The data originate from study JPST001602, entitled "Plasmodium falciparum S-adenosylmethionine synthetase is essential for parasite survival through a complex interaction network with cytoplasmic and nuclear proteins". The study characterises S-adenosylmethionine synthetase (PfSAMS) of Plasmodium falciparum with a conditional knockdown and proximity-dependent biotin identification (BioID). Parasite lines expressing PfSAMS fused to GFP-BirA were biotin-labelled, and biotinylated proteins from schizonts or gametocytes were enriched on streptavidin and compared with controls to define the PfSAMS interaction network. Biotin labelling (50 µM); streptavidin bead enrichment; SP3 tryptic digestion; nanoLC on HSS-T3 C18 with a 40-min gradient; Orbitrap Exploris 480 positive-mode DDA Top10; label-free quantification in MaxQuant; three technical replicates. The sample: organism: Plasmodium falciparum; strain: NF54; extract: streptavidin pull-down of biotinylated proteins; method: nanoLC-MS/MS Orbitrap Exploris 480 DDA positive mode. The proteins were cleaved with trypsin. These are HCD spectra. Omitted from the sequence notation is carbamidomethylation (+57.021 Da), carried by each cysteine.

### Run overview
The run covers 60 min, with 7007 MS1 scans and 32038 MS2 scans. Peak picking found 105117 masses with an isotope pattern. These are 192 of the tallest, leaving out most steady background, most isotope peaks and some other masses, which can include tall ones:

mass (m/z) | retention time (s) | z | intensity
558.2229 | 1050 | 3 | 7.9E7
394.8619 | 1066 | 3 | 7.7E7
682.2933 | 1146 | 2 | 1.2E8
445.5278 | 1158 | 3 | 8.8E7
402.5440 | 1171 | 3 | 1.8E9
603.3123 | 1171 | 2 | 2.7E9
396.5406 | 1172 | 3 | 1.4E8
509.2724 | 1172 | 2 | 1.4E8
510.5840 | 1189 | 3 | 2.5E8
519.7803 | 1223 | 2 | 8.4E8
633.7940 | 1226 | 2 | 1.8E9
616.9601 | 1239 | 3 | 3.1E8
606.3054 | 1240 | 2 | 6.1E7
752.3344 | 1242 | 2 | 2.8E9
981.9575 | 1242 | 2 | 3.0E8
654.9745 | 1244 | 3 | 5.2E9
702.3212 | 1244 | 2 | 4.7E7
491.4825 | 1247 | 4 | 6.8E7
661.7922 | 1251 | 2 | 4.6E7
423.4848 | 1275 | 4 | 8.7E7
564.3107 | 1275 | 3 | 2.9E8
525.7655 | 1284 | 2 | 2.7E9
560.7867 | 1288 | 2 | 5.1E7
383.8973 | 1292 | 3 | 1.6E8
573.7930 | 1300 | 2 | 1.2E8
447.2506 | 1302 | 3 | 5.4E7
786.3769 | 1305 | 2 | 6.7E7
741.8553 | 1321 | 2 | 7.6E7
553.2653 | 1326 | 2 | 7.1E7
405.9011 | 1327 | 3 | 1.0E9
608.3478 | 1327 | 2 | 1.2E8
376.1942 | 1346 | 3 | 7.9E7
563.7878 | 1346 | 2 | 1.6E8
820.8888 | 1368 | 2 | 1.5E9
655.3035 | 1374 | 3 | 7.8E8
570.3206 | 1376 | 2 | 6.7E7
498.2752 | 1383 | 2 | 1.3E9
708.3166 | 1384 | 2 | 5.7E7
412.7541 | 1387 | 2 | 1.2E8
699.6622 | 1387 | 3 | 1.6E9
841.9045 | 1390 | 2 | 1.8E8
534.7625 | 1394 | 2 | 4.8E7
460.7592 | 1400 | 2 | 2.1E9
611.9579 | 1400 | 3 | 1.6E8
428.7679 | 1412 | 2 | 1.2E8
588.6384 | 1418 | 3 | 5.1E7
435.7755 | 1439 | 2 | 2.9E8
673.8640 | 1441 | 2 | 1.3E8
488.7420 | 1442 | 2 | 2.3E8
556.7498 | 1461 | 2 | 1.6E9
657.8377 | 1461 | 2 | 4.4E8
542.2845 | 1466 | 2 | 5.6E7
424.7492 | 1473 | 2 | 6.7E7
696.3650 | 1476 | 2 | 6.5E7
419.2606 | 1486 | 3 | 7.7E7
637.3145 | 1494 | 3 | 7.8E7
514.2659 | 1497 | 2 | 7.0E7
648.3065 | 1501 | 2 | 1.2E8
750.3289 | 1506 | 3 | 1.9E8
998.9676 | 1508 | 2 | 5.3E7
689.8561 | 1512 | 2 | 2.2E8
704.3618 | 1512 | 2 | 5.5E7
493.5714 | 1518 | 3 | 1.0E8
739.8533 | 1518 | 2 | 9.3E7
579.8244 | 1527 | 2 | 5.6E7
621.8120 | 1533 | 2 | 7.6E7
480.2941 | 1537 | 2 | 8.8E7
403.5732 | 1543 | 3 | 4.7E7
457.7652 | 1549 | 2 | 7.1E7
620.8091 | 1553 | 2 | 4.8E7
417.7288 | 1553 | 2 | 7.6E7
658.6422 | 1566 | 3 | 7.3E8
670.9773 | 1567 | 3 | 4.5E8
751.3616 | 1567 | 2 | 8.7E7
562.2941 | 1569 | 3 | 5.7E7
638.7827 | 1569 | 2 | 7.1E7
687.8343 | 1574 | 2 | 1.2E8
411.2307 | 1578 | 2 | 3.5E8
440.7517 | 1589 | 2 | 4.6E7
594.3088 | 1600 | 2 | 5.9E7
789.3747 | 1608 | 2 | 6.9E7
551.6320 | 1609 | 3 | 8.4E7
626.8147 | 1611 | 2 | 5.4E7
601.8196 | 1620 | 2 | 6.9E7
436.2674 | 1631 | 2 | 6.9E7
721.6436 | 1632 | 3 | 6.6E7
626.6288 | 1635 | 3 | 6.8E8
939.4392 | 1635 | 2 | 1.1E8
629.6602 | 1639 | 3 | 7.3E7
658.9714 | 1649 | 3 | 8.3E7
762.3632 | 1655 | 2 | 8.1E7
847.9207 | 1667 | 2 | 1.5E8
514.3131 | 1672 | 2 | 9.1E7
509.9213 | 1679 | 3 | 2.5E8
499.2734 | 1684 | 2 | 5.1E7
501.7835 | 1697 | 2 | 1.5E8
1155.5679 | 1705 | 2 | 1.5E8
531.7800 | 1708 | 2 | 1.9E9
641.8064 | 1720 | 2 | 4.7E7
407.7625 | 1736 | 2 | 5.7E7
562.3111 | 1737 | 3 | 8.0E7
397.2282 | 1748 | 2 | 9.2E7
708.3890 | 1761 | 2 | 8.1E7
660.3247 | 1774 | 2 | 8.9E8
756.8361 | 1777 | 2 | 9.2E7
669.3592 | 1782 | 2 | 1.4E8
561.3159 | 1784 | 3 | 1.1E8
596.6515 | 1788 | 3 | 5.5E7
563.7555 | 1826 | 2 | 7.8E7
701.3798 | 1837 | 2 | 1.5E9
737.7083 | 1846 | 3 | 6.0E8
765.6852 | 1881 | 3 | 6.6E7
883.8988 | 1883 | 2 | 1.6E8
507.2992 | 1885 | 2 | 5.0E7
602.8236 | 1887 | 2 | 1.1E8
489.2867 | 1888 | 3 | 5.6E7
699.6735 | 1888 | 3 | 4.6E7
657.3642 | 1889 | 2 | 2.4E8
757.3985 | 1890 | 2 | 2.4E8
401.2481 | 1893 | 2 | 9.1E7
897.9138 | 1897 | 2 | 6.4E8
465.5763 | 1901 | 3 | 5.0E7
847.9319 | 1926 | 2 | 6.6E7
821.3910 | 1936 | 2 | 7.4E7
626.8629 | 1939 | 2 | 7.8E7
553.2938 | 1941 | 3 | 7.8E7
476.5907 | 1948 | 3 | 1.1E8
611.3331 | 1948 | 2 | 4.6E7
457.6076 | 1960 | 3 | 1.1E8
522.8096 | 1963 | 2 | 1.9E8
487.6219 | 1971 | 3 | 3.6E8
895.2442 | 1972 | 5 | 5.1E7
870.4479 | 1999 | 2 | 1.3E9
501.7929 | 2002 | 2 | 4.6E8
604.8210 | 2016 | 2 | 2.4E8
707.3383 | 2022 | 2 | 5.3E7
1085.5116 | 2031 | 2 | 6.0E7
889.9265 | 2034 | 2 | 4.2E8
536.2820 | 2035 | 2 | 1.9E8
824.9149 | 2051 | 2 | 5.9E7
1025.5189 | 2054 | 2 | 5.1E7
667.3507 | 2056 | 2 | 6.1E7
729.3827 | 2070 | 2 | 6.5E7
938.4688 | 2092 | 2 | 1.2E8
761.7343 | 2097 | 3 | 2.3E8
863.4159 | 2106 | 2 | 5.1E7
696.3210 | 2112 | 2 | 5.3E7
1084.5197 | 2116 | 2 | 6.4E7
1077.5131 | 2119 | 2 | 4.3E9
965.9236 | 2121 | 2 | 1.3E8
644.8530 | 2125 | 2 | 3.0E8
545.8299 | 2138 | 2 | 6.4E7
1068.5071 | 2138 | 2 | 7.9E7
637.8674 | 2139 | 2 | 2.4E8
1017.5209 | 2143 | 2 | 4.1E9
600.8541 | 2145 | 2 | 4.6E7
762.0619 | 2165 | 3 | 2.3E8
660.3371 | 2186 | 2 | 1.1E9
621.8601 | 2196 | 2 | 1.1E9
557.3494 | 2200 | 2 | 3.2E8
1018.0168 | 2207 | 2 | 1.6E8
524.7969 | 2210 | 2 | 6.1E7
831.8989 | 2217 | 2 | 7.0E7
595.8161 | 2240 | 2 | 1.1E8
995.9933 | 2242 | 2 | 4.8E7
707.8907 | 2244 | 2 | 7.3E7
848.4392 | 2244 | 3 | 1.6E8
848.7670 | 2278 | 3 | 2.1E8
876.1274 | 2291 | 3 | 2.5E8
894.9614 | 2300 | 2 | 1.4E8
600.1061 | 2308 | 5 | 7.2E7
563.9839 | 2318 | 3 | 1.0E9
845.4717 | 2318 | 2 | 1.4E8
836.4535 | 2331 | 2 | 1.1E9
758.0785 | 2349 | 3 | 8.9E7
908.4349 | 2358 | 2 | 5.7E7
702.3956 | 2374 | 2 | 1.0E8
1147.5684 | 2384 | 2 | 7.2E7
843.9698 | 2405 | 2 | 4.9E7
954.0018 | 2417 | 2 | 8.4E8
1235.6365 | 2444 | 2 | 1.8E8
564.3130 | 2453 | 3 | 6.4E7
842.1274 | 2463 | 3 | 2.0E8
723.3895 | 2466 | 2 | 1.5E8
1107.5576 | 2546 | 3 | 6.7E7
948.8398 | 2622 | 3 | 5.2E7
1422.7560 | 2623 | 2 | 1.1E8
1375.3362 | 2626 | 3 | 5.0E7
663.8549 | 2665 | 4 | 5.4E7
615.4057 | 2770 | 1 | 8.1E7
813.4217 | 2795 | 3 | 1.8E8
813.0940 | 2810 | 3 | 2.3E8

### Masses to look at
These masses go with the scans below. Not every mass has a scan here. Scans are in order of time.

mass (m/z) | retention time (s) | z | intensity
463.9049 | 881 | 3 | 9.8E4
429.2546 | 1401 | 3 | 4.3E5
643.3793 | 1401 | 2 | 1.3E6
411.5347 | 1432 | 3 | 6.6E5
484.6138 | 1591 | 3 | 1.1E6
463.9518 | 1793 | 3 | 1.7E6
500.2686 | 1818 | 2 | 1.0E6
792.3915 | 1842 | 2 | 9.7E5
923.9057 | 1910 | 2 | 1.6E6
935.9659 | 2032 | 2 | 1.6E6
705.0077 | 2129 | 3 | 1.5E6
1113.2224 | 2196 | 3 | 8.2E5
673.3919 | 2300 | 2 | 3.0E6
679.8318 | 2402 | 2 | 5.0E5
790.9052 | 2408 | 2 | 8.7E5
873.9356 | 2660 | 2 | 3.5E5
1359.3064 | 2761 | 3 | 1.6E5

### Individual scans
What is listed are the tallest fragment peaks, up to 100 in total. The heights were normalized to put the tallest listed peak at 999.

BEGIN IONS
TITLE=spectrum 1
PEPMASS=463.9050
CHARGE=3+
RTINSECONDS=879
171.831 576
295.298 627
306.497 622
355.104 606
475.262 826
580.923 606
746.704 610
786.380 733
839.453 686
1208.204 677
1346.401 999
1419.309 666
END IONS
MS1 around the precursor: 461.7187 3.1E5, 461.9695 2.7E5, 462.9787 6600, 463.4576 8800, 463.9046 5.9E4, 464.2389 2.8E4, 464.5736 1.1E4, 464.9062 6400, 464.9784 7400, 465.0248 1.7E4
Ions assigned: 475.262 [y4]; 786.380 [b6]
Top hit: WSVNWIEDGKR [45%]

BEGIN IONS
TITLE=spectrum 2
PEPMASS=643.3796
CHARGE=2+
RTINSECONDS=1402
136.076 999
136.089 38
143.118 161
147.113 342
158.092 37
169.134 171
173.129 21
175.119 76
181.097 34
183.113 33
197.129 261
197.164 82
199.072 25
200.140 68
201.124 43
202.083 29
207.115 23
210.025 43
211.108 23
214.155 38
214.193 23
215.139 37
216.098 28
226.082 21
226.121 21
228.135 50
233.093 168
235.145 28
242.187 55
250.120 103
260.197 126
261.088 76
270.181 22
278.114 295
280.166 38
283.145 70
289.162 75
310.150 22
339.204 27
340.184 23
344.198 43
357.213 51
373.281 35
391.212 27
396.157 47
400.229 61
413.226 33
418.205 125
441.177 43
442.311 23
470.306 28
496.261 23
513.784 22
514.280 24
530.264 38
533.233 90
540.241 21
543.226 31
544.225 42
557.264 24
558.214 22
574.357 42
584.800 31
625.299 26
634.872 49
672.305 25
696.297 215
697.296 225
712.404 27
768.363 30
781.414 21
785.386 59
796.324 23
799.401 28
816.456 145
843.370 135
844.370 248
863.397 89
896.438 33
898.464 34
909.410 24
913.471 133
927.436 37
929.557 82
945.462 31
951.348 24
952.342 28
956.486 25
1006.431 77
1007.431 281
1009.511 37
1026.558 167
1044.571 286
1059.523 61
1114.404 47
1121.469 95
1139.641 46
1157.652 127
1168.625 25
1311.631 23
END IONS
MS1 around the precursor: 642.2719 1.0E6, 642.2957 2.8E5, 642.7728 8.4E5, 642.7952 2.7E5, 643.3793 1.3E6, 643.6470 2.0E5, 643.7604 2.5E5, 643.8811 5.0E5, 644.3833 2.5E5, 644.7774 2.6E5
Ions assigned: 147.113 [y1 +K]; 260.197 [y2 +I]; 373.281 [y3 +I]; 574.357 [y5 +SN]; 816.456 [y7 +NQ]; 1044.571 [y9 +DI]; 1157.652 [y10 +I]; 242.187 [b2 +KI]; 357.213 [b3 +D]; 712.404 [b6 +INQ]; 913.471 [b8 +SN]; 1026.558 [b9 +I]; 513.784 [b9^2]; 1139.641 [b10 +I]; 514.280 [y9-NH3^2]; 339.204 [b3-H2O]; 340.184 [b3-NH3]; 781.414 [b7-H2O]; 391.212 [b7-H2O^2]; 896.438 [b8-NH3]; 214.193 [a2]; 634.872 [parent-NH3^2]
Top hit: KIDINQSNIIK [99%]
Likely co-fragmented peptide: YNYFYDENR (2+, m/z 642.27): 175.119 [y1]; 278.114 [b2]; 289.162 [y2]; 418.205 [y3]; 441.177 [b3]; 533.233 [y4]; 696.297 [y5]; 1006.431 [y7]

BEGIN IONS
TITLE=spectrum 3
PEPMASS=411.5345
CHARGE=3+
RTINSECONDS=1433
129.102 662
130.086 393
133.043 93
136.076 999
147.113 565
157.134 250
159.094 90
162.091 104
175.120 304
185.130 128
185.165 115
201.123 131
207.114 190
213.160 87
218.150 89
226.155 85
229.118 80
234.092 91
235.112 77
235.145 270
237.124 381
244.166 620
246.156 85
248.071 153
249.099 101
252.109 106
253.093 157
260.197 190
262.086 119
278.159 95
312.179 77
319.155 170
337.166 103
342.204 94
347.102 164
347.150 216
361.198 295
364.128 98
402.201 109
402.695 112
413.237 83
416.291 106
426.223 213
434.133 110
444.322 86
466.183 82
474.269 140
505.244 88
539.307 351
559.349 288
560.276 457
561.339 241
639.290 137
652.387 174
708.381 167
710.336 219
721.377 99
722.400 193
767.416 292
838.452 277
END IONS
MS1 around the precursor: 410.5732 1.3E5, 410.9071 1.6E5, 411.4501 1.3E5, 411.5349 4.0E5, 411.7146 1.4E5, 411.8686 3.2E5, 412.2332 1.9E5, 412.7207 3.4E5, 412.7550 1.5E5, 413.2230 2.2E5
Ions assigned: 175.120 [y1 +R]; 312.179 [y2 +H]; 426.223 [y3 +N]; 539.307 [y4 +L]; 652.387 [y5 +I]; 767.416 [y6 +D]; 838.452 [y7 +A]; 235.112 [b2 +FS]; 466.183 [b4 +CA]; 207.114 [a2]; 133.043 [C(cam) immonium]
Top hit: FSCADILNHR [99%]

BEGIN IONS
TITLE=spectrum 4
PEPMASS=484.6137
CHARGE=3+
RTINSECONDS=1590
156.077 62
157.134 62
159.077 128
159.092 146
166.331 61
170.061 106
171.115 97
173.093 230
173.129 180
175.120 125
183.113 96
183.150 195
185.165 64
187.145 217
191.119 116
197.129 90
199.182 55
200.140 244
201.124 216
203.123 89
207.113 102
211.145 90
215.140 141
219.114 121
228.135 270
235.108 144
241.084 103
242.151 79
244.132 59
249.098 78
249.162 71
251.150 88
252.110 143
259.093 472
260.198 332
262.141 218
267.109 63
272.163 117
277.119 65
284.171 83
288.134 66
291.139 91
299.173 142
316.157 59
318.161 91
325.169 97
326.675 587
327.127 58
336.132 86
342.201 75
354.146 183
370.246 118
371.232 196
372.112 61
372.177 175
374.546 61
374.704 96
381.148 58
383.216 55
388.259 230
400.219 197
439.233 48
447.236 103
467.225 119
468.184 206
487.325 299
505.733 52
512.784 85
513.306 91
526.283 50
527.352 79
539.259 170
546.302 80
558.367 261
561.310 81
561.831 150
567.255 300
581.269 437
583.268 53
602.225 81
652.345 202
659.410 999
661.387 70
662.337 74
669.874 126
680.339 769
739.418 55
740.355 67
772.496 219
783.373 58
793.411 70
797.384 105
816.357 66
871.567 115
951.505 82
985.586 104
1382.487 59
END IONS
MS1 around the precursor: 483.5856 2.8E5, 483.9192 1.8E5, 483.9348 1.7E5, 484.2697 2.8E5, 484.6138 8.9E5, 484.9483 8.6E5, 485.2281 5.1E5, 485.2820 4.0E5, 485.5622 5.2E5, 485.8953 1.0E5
Ions assigned: 260.198 [y2 +LK]; 388.259 [y3 +Q]; 487.325 [y4 +V]; 558.367 [y5 +A]; 659.410 [y6 +T]; 772.496 [y7 +I]; 871.567 [y8 +V]; 561.831 [y10^2 +HN]; 669.874 [y12^2 +SE]; 201.124 [b2 +IS]; 467.225 [b4 +EH]; 581.269 [b5 +N]; 291.139 [b5^2]; 680.339 [b6 +V]; 370.246 [y3-H2O]; 371.232 [y3-NH3]; 183.113 [b2-H2O]; 173.129 [a2]; 439.233 [a4]; 652.345 [a6]; 272.163 [internal TAV]; 299.173 [internal AVQ]; 400.219 [internal TAVQ]; 468.184 [internal SEHN]
Top hit: ISEHNVITAVQLK [99%]

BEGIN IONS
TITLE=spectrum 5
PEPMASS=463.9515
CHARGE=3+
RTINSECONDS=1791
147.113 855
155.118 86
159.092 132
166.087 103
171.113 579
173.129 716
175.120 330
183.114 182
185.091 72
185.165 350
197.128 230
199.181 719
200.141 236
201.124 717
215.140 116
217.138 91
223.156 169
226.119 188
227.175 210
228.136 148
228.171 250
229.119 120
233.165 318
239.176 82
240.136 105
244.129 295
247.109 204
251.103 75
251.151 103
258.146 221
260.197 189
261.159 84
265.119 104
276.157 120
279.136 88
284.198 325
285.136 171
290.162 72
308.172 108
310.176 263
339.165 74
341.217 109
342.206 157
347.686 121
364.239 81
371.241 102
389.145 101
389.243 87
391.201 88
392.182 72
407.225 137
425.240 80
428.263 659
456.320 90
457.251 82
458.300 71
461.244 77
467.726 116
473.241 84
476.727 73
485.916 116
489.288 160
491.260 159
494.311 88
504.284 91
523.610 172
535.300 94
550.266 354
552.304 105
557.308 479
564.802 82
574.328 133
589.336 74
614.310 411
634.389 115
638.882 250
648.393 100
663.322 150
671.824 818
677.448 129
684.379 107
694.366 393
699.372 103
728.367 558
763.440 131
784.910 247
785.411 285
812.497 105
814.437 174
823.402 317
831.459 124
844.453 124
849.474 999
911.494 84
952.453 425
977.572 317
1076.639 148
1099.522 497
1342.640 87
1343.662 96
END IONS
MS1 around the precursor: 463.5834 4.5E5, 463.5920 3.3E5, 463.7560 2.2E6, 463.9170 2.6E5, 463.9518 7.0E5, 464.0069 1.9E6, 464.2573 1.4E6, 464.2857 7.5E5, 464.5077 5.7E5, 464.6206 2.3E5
Ions assigned: 147.113 [y1 +K]; 276.157 [y2 +E]; 389.243 [y3 +L]; 552.304 [y4 +Y]; 849.474 [y7 +PSI]; 425.240 [y7^2]; 977.572 [y8 +K]; 489.288 [y8^2]; 1076.639 [y9 +V]; 638.882 [y11^2 +SI]; 201.124 [b2 +LS]; 258.146 [y2-H2O]; 831.459 [y7-H2O]; 183.114 [b2-H2O]; 173.129 [a2]; 461.244 [internal PSIY]; 574.328 [internal PSIYL]
Top hit: LSIVKPSIYLEK [99%]
Likely co-fragmented peptide: IGILIDKFEEHEGPVR (4+, m/z 463.76): 171.113 [b2]; 175.120 [y1]; 284.198 [b3]; 371.241 [y3]; 428.263 [y4]; 557.308 [y5]; 694.366 [y6]; 952.453 [y8]; 1099.522 [y9]; 1342.640 [y11]

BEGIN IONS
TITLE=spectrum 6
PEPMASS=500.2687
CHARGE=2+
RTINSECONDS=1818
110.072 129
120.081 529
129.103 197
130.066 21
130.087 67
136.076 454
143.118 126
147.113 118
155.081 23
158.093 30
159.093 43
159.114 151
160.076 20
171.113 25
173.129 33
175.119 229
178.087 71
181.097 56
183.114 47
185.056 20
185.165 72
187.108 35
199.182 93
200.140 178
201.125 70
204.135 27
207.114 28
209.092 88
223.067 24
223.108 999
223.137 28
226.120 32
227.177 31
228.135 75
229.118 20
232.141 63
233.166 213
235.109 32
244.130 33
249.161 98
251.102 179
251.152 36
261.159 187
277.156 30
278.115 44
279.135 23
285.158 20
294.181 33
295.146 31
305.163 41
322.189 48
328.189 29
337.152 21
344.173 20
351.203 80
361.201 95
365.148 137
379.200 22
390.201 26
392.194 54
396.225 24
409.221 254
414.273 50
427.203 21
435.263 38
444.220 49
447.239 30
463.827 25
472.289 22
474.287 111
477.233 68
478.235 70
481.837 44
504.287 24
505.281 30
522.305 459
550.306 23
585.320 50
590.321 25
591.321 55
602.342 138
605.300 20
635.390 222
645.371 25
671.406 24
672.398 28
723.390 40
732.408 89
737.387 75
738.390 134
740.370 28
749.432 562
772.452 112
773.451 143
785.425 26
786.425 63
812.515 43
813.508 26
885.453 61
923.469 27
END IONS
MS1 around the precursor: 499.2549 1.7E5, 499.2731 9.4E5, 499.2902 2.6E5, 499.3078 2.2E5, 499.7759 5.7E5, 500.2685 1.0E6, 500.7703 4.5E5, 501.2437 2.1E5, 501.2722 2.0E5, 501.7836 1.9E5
Ions assigned: 175.119 [y1 +R]; 322.189 [y2 +F]; 409.221 [y3 +S]; 522.305 [y4 +I]; 635.390 [y5 +I]; 749.432 [y6 +N]; 251.102 [b2 +SY]; 365.148 [b3 +N]; 478.235 [b4 +I]; 591.321 [b5 +I]; 158.093 [y1-NH3]; 305.163 [y2-NH3]; 392.194 [y3-NH3]; 504.287 [y4-H2O]; 505.281 [y4-NH3]; 732.408 [y6-NH3]; 223.108 [a2]; 337.152 [a3]; 173.129 [internal IS-CO]; 183.114 [internal IS-H2O]; 199.182 [internal II-CO]; 200.140 [internal NI-CO]; 201.125 [internal IS]; 207.114 [internal SF-CO]; 227.177 [internal II]; 228.135 [internal NI]; 235.109 [internal SF]; 278.115 [internal YN]; 120.081 [F immonium]; 136.076 [Y immonium]
Top hit: SYNIISFR [99%]

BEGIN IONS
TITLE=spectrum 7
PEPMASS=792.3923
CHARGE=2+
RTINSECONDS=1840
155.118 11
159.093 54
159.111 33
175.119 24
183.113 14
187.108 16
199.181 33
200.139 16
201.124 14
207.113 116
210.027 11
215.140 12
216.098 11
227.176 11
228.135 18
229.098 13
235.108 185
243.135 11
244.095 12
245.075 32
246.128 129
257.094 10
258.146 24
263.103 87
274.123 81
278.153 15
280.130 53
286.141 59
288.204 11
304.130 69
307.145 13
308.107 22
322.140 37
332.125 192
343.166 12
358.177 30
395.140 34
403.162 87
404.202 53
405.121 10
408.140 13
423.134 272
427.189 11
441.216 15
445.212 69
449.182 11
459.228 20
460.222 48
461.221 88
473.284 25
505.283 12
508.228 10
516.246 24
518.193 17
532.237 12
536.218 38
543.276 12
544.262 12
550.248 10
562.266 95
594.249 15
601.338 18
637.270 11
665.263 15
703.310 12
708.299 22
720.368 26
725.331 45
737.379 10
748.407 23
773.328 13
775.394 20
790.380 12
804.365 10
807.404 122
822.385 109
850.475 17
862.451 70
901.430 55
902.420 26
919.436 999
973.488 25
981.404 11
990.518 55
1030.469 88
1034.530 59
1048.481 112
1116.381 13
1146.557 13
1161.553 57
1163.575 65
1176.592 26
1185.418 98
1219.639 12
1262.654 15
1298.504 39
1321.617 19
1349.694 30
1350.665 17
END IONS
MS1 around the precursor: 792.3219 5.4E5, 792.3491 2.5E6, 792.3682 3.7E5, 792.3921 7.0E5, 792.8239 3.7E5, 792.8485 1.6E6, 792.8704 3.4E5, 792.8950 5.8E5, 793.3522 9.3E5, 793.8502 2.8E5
Ions assigned: 278.153 [y2 +MK]; 505.283 [y4 +NL]; 720.368 [y6 +SQ]; 807.404 [y7 +S]; 404.202 [y7^2]; 1034.530 [y9 +NI]; 1163.575 [y10 +E]; 1262.654 [y11 +V]; 1349.694 [y12 +S]; 235.108 [b2 +SF]; 322.140 [b3 +S]; 550.248 [b5 +VE]; 790.380 [y7-NH3]; 1146.557 [y10-NH3]; 304.130 [b3-H2O]; 532.237 [b5-H2O]; 207.113 [a2]
Top hit: SFSVENISSQNLMK [99%]

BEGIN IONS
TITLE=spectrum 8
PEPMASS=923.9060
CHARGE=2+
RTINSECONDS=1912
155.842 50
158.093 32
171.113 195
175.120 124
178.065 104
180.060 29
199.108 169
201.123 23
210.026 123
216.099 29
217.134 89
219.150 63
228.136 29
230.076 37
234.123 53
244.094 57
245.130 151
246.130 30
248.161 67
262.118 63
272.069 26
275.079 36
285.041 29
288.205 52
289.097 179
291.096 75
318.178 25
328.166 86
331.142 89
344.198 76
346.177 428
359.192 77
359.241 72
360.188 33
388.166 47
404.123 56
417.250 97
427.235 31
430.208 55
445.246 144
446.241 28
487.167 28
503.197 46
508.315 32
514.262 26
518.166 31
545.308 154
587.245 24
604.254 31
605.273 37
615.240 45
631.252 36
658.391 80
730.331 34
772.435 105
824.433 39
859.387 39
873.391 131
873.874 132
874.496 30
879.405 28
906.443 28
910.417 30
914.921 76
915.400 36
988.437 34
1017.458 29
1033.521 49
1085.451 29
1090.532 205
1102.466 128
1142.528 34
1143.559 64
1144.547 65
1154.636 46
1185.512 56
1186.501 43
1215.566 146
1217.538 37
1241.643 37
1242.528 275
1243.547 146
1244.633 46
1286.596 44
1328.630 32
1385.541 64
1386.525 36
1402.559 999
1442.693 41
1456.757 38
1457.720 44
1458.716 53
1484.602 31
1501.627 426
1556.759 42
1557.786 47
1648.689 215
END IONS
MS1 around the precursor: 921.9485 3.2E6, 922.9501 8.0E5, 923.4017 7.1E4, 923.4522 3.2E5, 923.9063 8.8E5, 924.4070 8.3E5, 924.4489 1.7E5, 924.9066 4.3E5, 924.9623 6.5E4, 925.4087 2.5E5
Ions assigned: 175.120 [y1 +R]; 730.331 [y5]; 859.387 [y6 +E]; 988.437 [y7 +E]; 1102.466 [y8 +N]; 1215.566 [y9 +I]; 1328.630 [y10 +I]; 1442.693 [y11 +N]; 244.094 [b2 +NE]; 404.123 [b3 +C]; 518.166 [b4 +N]; 631.252 [b5 +I]; 158.093 [y1-NH3]; 1085.451 [y8-NH3]; 216.099 [a2]
Top hit: NECNIINEECFTFR via the M+1 peak [90%]

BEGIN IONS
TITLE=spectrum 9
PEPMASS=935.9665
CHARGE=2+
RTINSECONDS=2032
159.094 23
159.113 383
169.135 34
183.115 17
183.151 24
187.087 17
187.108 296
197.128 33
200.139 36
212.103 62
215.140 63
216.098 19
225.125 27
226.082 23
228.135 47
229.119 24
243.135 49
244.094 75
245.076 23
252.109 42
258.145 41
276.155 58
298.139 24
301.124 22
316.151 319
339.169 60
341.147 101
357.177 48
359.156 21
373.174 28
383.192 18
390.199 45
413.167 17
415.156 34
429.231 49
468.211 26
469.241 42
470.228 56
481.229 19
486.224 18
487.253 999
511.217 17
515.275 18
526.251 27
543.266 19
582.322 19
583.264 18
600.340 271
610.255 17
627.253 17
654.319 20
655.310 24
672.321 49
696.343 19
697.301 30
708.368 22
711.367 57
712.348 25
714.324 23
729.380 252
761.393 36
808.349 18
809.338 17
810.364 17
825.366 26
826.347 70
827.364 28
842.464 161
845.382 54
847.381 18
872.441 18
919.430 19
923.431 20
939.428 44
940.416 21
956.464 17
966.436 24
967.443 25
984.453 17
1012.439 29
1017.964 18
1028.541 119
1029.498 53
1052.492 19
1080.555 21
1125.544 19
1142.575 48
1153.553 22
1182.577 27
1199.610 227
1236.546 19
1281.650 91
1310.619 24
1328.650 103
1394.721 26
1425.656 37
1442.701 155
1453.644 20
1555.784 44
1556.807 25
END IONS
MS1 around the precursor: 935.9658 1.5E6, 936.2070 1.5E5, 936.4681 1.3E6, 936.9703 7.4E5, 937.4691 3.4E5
Ions assigned: 276.155 [y2 +EK]; 390.199 [y3 +N]; 487.253 [y4 +P]; 600.340 [y5 +L]; 729.380 [y6 +E]; 842.464 [y7 +I]; 1028.541 [y8 +W]; 1142.575 [y9 +N]; 1199.610 [y10 +G]; 1328.650 [y11 +E]; 1442.701 [y12 +N]; 1555.784 [y13 +L]; 187.108 [b2 +SV]; 316.151 [b3 +E]; 429.231 [b4 +L]; 672.321 [b6 +NE]; 258.145 [y2-H2O]; 373.174 [y3-NH3]; 469.241 [y4-H2O]; 470.228 [y4-NH3]; 582.322 [y5-H2O]; 711.367 [y6-H2O]; 712.348 [y6-NH3]; 1182.577 [y10-NH3]; 1425.656 [y12-NH3]; 298.139 [b3-H2O]; 526.251 [b5-NH3]; 1012.439 [b9-NH3]; 159.113 [a2]; 200.139 [internal LN-CO]; 212.103 [internal PN]; 215.140 [internal EL-CO]; 216.098 [internal NE-CO]; 225.125 [internal EL-H2O]; 226.082 [internal NE-H2O]; 228.135 [internal LN]; 229.119 [internal VE]; 243.135 [internal EL]; 244.094 [internal NE]; 339.169 [internal ELN-H2O]; 341.147 [internal PNE]; 357.177 [internal ELN]; 415.156 [internal NEGN]; 486.224 [internal ELNE]; 159.094 [W immonium]
Top hit: SVELNEGNWIELPNEK [99%]

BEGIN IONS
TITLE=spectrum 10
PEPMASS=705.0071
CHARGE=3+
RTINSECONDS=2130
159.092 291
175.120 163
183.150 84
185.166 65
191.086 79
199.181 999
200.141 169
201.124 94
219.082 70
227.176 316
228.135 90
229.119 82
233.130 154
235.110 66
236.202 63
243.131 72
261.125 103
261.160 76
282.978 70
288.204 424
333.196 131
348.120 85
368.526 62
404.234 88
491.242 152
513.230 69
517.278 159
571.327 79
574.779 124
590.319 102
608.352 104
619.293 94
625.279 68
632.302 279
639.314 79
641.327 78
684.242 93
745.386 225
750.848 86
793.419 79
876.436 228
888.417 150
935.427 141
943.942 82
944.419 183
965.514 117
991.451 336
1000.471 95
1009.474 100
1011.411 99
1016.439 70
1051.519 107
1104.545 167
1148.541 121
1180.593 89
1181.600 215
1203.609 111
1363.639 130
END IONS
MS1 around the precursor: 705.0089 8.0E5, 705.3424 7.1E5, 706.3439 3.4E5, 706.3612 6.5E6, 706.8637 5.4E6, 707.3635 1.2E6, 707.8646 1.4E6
Ions assigned: 175.120 [y1 +R]; 288.204 [y2 +L]; 517.278 [y4 +ND]; 632.302 [y5 +D]; 745.386 [y6 +L]; 876.436 [y7 +M]; 991.451 [y8 +D]; 1104.545 [y9 +L]; 1203.609 [y10 +V]; 1363.639 [y11 +C]; 750.848 [y12^2 +H]; 1000.471 [y16^2]; 227.176 [b2 +LI]; 1009.474 [b8]; 619.293 [b10^2 +LD]; 935.427 [y15-NH3^2]; 199.181 [a2]; 201.124 [internal LD-CO]; 229.119 [internal LD]
Top hit: LIEEQHCVLDMLDNDLR [99%]

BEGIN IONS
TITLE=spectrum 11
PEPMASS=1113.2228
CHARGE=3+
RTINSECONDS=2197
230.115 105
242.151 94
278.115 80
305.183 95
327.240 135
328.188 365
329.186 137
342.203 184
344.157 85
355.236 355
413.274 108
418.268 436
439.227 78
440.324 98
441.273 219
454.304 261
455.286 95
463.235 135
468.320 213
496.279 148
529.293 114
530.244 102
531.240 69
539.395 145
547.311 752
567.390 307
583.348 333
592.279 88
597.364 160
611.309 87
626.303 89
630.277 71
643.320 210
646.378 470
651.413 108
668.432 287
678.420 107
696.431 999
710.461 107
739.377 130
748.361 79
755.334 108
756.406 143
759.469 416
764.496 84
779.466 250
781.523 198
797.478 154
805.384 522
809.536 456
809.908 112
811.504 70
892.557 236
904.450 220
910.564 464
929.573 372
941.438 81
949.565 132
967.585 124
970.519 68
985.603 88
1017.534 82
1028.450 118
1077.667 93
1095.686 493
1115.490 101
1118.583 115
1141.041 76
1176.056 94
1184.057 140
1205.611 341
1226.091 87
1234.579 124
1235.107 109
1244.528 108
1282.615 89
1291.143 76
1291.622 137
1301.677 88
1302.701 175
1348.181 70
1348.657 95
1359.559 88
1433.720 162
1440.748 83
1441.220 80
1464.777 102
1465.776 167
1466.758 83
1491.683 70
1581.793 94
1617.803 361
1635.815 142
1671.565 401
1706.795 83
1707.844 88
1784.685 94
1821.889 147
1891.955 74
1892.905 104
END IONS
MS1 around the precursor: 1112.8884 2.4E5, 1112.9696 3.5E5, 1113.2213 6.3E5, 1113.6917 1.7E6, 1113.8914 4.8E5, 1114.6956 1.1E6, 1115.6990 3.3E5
Ions assigned: none
Top hit: not identified

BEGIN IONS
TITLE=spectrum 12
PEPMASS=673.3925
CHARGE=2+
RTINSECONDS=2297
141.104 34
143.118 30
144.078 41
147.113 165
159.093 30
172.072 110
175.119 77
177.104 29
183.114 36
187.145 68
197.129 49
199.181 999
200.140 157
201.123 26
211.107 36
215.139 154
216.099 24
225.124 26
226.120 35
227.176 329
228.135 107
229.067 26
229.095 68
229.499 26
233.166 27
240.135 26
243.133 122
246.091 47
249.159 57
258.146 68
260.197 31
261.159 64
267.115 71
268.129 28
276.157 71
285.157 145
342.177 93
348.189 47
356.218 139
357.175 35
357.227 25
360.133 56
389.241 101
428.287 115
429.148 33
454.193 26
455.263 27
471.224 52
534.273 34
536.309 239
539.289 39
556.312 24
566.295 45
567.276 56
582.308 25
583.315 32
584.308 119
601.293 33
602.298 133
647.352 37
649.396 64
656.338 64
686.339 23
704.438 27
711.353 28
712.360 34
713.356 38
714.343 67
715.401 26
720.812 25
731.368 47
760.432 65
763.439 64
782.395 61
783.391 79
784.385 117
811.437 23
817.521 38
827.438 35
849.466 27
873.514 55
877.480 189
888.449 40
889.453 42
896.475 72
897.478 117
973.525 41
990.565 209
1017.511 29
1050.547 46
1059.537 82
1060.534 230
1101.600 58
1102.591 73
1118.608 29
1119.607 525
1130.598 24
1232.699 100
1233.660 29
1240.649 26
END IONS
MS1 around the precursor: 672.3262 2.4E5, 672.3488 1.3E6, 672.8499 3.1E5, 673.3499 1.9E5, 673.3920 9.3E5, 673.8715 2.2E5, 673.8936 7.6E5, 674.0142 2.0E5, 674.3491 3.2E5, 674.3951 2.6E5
Ions assigned: 147.113 [y1 +K]; 276.157 [y2 +E]; 389.241 [y3 +L]; 536.309 [y4 +F]; 649.396 [y5 +I]; 763.439 [y6 +N]; 877.480 [y7 +N]; 990.565 [y8 +L]; 1119.607 [y9 +E]; 1232.699 [y10 +I]; 227.176 [b2 +II]; 356.218 [b3 +E]; 258.146 [y2-H2O]; 1101.600 [y9-H2O]; 1102.591 [y9-NH3]; 199.181 [a2]; 200.140 [internal LN-CO]; 215.139 [internal IE-CO]; 225.124 [internal IE-H2O]; 228.135 [internal LN]; 229.095 [internal NN]; 233.166 [internal IF-CO]; 243.133 [internal IE]; 261.159 [internal IF]; 342.177 [internal LNN]; 357.175 [internal ELN]; 455.263 [internal LNNI]; 471.224 [internal ELNN]
Top hit: IIELNNIFLEK [99%]
Likely co-fragmented peptide: NGLYLAEMLYR (2+, m/z 671.85): 172.072 [b2]; 175.119 [y1]; 285.157 [b3]; 582.308 [y4]; 711.353 [y5]; 782.395 [y6]

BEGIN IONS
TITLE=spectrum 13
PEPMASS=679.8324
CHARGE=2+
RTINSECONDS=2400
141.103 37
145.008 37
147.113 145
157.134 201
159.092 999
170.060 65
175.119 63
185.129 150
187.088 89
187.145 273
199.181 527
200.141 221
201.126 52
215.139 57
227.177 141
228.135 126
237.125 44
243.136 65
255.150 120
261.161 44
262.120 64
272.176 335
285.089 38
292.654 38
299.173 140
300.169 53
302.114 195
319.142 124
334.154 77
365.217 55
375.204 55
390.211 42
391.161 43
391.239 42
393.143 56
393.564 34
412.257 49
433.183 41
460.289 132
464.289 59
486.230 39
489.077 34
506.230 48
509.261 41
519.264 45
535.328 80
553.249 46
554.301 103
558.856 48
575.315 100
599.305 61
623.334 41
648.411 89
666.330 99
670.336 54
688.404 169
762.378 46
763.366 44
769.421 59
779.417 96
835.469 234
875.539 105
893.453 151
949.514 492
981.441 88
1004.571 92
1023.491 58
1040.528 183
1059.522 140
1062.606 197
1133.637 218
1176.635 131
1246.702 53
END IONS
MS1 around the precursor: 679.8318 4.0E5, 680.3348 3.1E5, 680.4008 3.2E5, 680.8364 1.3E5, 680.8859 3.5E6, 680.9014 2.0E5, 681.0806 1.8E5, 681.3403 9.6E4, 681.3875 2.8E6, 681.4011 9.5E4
Ions assigned: 319.142 [y2 +WN]; 390.211 [b3 +KNF]; 519.264 [b4 +E]; 666.330 [b5 +F]; 779.417 [b6 +I]; 893.453 [b7 +N]; 1040.528 [b8 +F]; 302.114 [y2-NH3]; 762.378 [b6-NH3]; 1023.491 [b8-NH3]; 375.204 [internal FIN]; 391.161 [internal NFE]; 159.092 [W immonium]
Top hit: KNFEFINFWN [99%]
Likely co-fragmented peptide: IIEENIIAVFAK (2+, m/z 680.40): 147.113 [y1]; 227.177 [b2]; 464.289 [y4]; 535.328 [y5]; 599.305 [b5]; 648.411 [y6]; 875.539 [y8]; 1133.637 [y10]

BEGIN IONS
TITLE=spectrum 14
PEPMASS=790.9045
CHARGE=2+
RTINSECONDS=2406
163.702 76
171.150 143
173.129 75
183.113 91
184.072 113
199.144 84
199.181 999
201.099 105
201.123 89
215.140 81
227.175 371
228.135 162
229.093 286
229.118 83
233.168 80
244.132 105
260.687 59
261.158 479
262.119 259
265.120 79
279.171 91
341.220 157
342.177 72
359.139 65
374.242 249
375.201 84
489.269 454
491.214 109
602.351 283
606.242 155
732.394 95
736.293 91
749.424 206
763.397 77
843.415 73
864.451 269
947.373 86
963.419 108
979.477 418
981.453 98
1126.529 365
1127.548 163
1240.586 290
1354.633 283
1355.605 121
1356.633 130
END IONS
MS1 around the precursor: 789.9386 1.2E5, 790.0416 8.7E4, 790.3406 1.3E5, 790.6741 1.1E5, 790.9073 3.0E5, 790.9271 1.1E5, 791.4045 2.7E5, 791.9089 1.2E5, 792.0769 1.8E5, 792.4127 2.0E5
Ions assigned: 261.158 [y2 +NK]; 374.242 [y3 +L]; 489.269 [y4 +D]; 602.351 [y5 +L]; 749.424 [y6 +F]; 864.451 [y7 +D]; 979.477 [y8 +D]; 1240.586 [y10 +NF]; 1354.633 [y11 +N]; 227.175 [b2 +LL]; 341.220 [b3 +N]; 244.132 [y2-NH3]; 732.394 [y6-NH3]; 199.181 [a2]; 201.099 [internal NN-CO]; 201.123 [internal LD-CO]; 228.135 [internal LN]; 229.093 [internal NN]; 229.118 [internal LD]; 262.119 [internal NF]; 342.177 [internal LNN]; 491.214 [internal DDFL]
Top hit: LLNNFDDFLDLNK [99%]

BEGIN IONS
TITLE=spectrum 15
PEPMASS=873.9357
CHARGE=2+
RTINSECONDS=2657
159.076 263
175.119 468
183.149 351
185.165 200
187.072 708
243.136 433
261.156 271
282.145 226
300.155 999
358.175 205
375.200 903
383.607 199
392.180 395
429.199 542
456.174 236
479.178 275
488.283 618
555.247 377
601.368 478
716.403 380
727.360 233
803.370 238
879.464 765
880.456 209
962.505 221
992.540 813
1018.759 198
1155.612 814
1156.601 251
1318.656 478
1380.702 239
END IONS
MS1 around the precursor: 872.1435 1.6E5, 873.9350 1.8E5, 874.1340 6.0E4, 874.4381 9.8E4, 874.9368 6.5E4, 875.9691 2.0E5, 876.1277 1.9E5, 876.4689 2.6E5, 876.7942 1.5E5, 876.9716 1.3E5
Ions assigned: 261.156 [y2 +NK]; 375.200 [y3 +N]; 488.283 [y4 +I]; 601.368 [y5 +I]; 716.403 [y6 +D]; 879.464 [y7 +Y]; 992.540 [y8 +I]; 1155.612 [y9 +Y]; 1318.656 [y10 +Y]; 187.072 [b2 +DA]; 300.155 [b3 +I]; 429.199 [b4 +E]; 358.175 [y3-NH3]; 282.145 [b3-H2O]; 159.076 [a2]; 243.136 [internal IE]; 392.180 [internal IYD]; 456.174 [internal EYY]; 555.247 [internal YIYD]
Top hit: DAIEYYIYDIINNK [99%]

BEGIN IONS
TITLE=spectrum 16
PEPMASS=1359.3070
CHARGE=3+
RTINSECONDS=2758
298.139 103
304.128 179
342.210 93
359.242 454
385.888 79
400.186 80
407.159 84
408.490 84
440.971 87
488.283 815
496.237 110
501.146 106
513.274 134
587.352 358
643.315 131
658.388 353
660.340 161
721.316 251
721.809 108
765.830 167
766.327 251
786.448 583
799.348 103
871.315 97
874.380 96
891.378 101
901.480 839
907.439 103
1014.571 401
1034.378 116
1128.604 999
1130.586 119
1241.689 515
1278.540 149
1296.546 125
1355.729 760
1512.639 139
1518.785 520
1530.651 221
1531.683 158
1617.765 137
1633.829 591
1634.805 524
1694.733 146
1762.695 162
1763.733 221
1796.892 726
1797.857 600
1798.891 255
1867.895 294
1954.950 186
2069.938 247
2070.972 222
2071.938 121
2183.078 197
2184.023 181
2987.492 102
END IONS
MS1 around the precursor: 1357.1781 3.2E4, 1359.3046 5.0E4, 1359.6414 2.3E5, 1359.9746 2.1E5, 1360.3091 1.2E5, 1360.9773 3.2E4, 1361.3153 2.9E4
Ions assigned: 359.242 [y3 +LAR]; 488.283 [y4 +E]; 587.352 [y5 +V]; 658.388 [y6 +A]; 786.448 [y7 +Q]; 901.480 [y8 +D]; 1014.571 [y9 +L]; 1128.604 [y10 +N]; 1241.689 [y11 +L]; 1355.729 [y12 +N]; 1518.785 [y13 +Y]; 1633.829 [y14 +D]; 1796.892 [y15 +Y]; 1867.895 [y16 +A]; 1954.950 [y17 +S]; 2069.938 [y18 +D]; 2183.078 [y19 +L]; 400.186 [b4]; 513.274 [b5 +L]; 660.340 [b6 +F]; 1296.546 [b13]; 1530.651 [b15 +YA]; 342.210 [y3-NH3]; 496.237 [b5-NH3]; 643.315 [b6-NH3]; 1278.540 [b13-H2O]; 1512.639 [b15-H2O]; 1763.733 [b17-NH3]
Top hit: VEGNLFSCGSGSTYAYSILDSAYDYNLNLDQAVELAR [99%]

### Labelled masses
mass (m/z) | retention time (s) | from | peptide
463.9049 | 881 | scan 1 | WSVNWIEDGKR (only a guess)
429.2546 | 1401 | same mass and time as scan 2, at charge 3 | KIDINQSNIIK
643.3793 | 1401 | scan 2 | KIDINQSNIIK
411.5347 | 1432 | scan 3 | FSCADILNHR
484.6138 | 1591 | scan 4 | ISEHNVITAVQLK
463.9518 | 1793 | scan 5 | LSIVKPSIYLEK
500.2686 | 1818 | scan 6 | SYNIISFR
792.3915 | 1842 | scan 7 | SFSVENISSQNLMK
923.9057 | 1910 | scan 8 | NECNIINEECFTFR via the M+1 peak
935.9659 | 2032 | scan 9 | SVELNEGNWIELPNEK
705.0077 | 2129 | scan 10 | LIEEQHCVLDMLDNDLR
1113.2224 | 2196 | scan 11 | unassigned
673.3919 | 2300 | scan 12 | IIELNNIFLEK
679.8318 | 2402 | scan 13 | KNFEFINFWN
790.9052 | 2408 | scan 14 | LLNNFDDFLDLNK
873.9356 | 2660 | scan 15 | DAIEYYIYDIINNK
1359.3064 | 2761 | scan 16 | VEGNLFSCGSGSTYAYSILDSAYDYNLNLDQAVELAR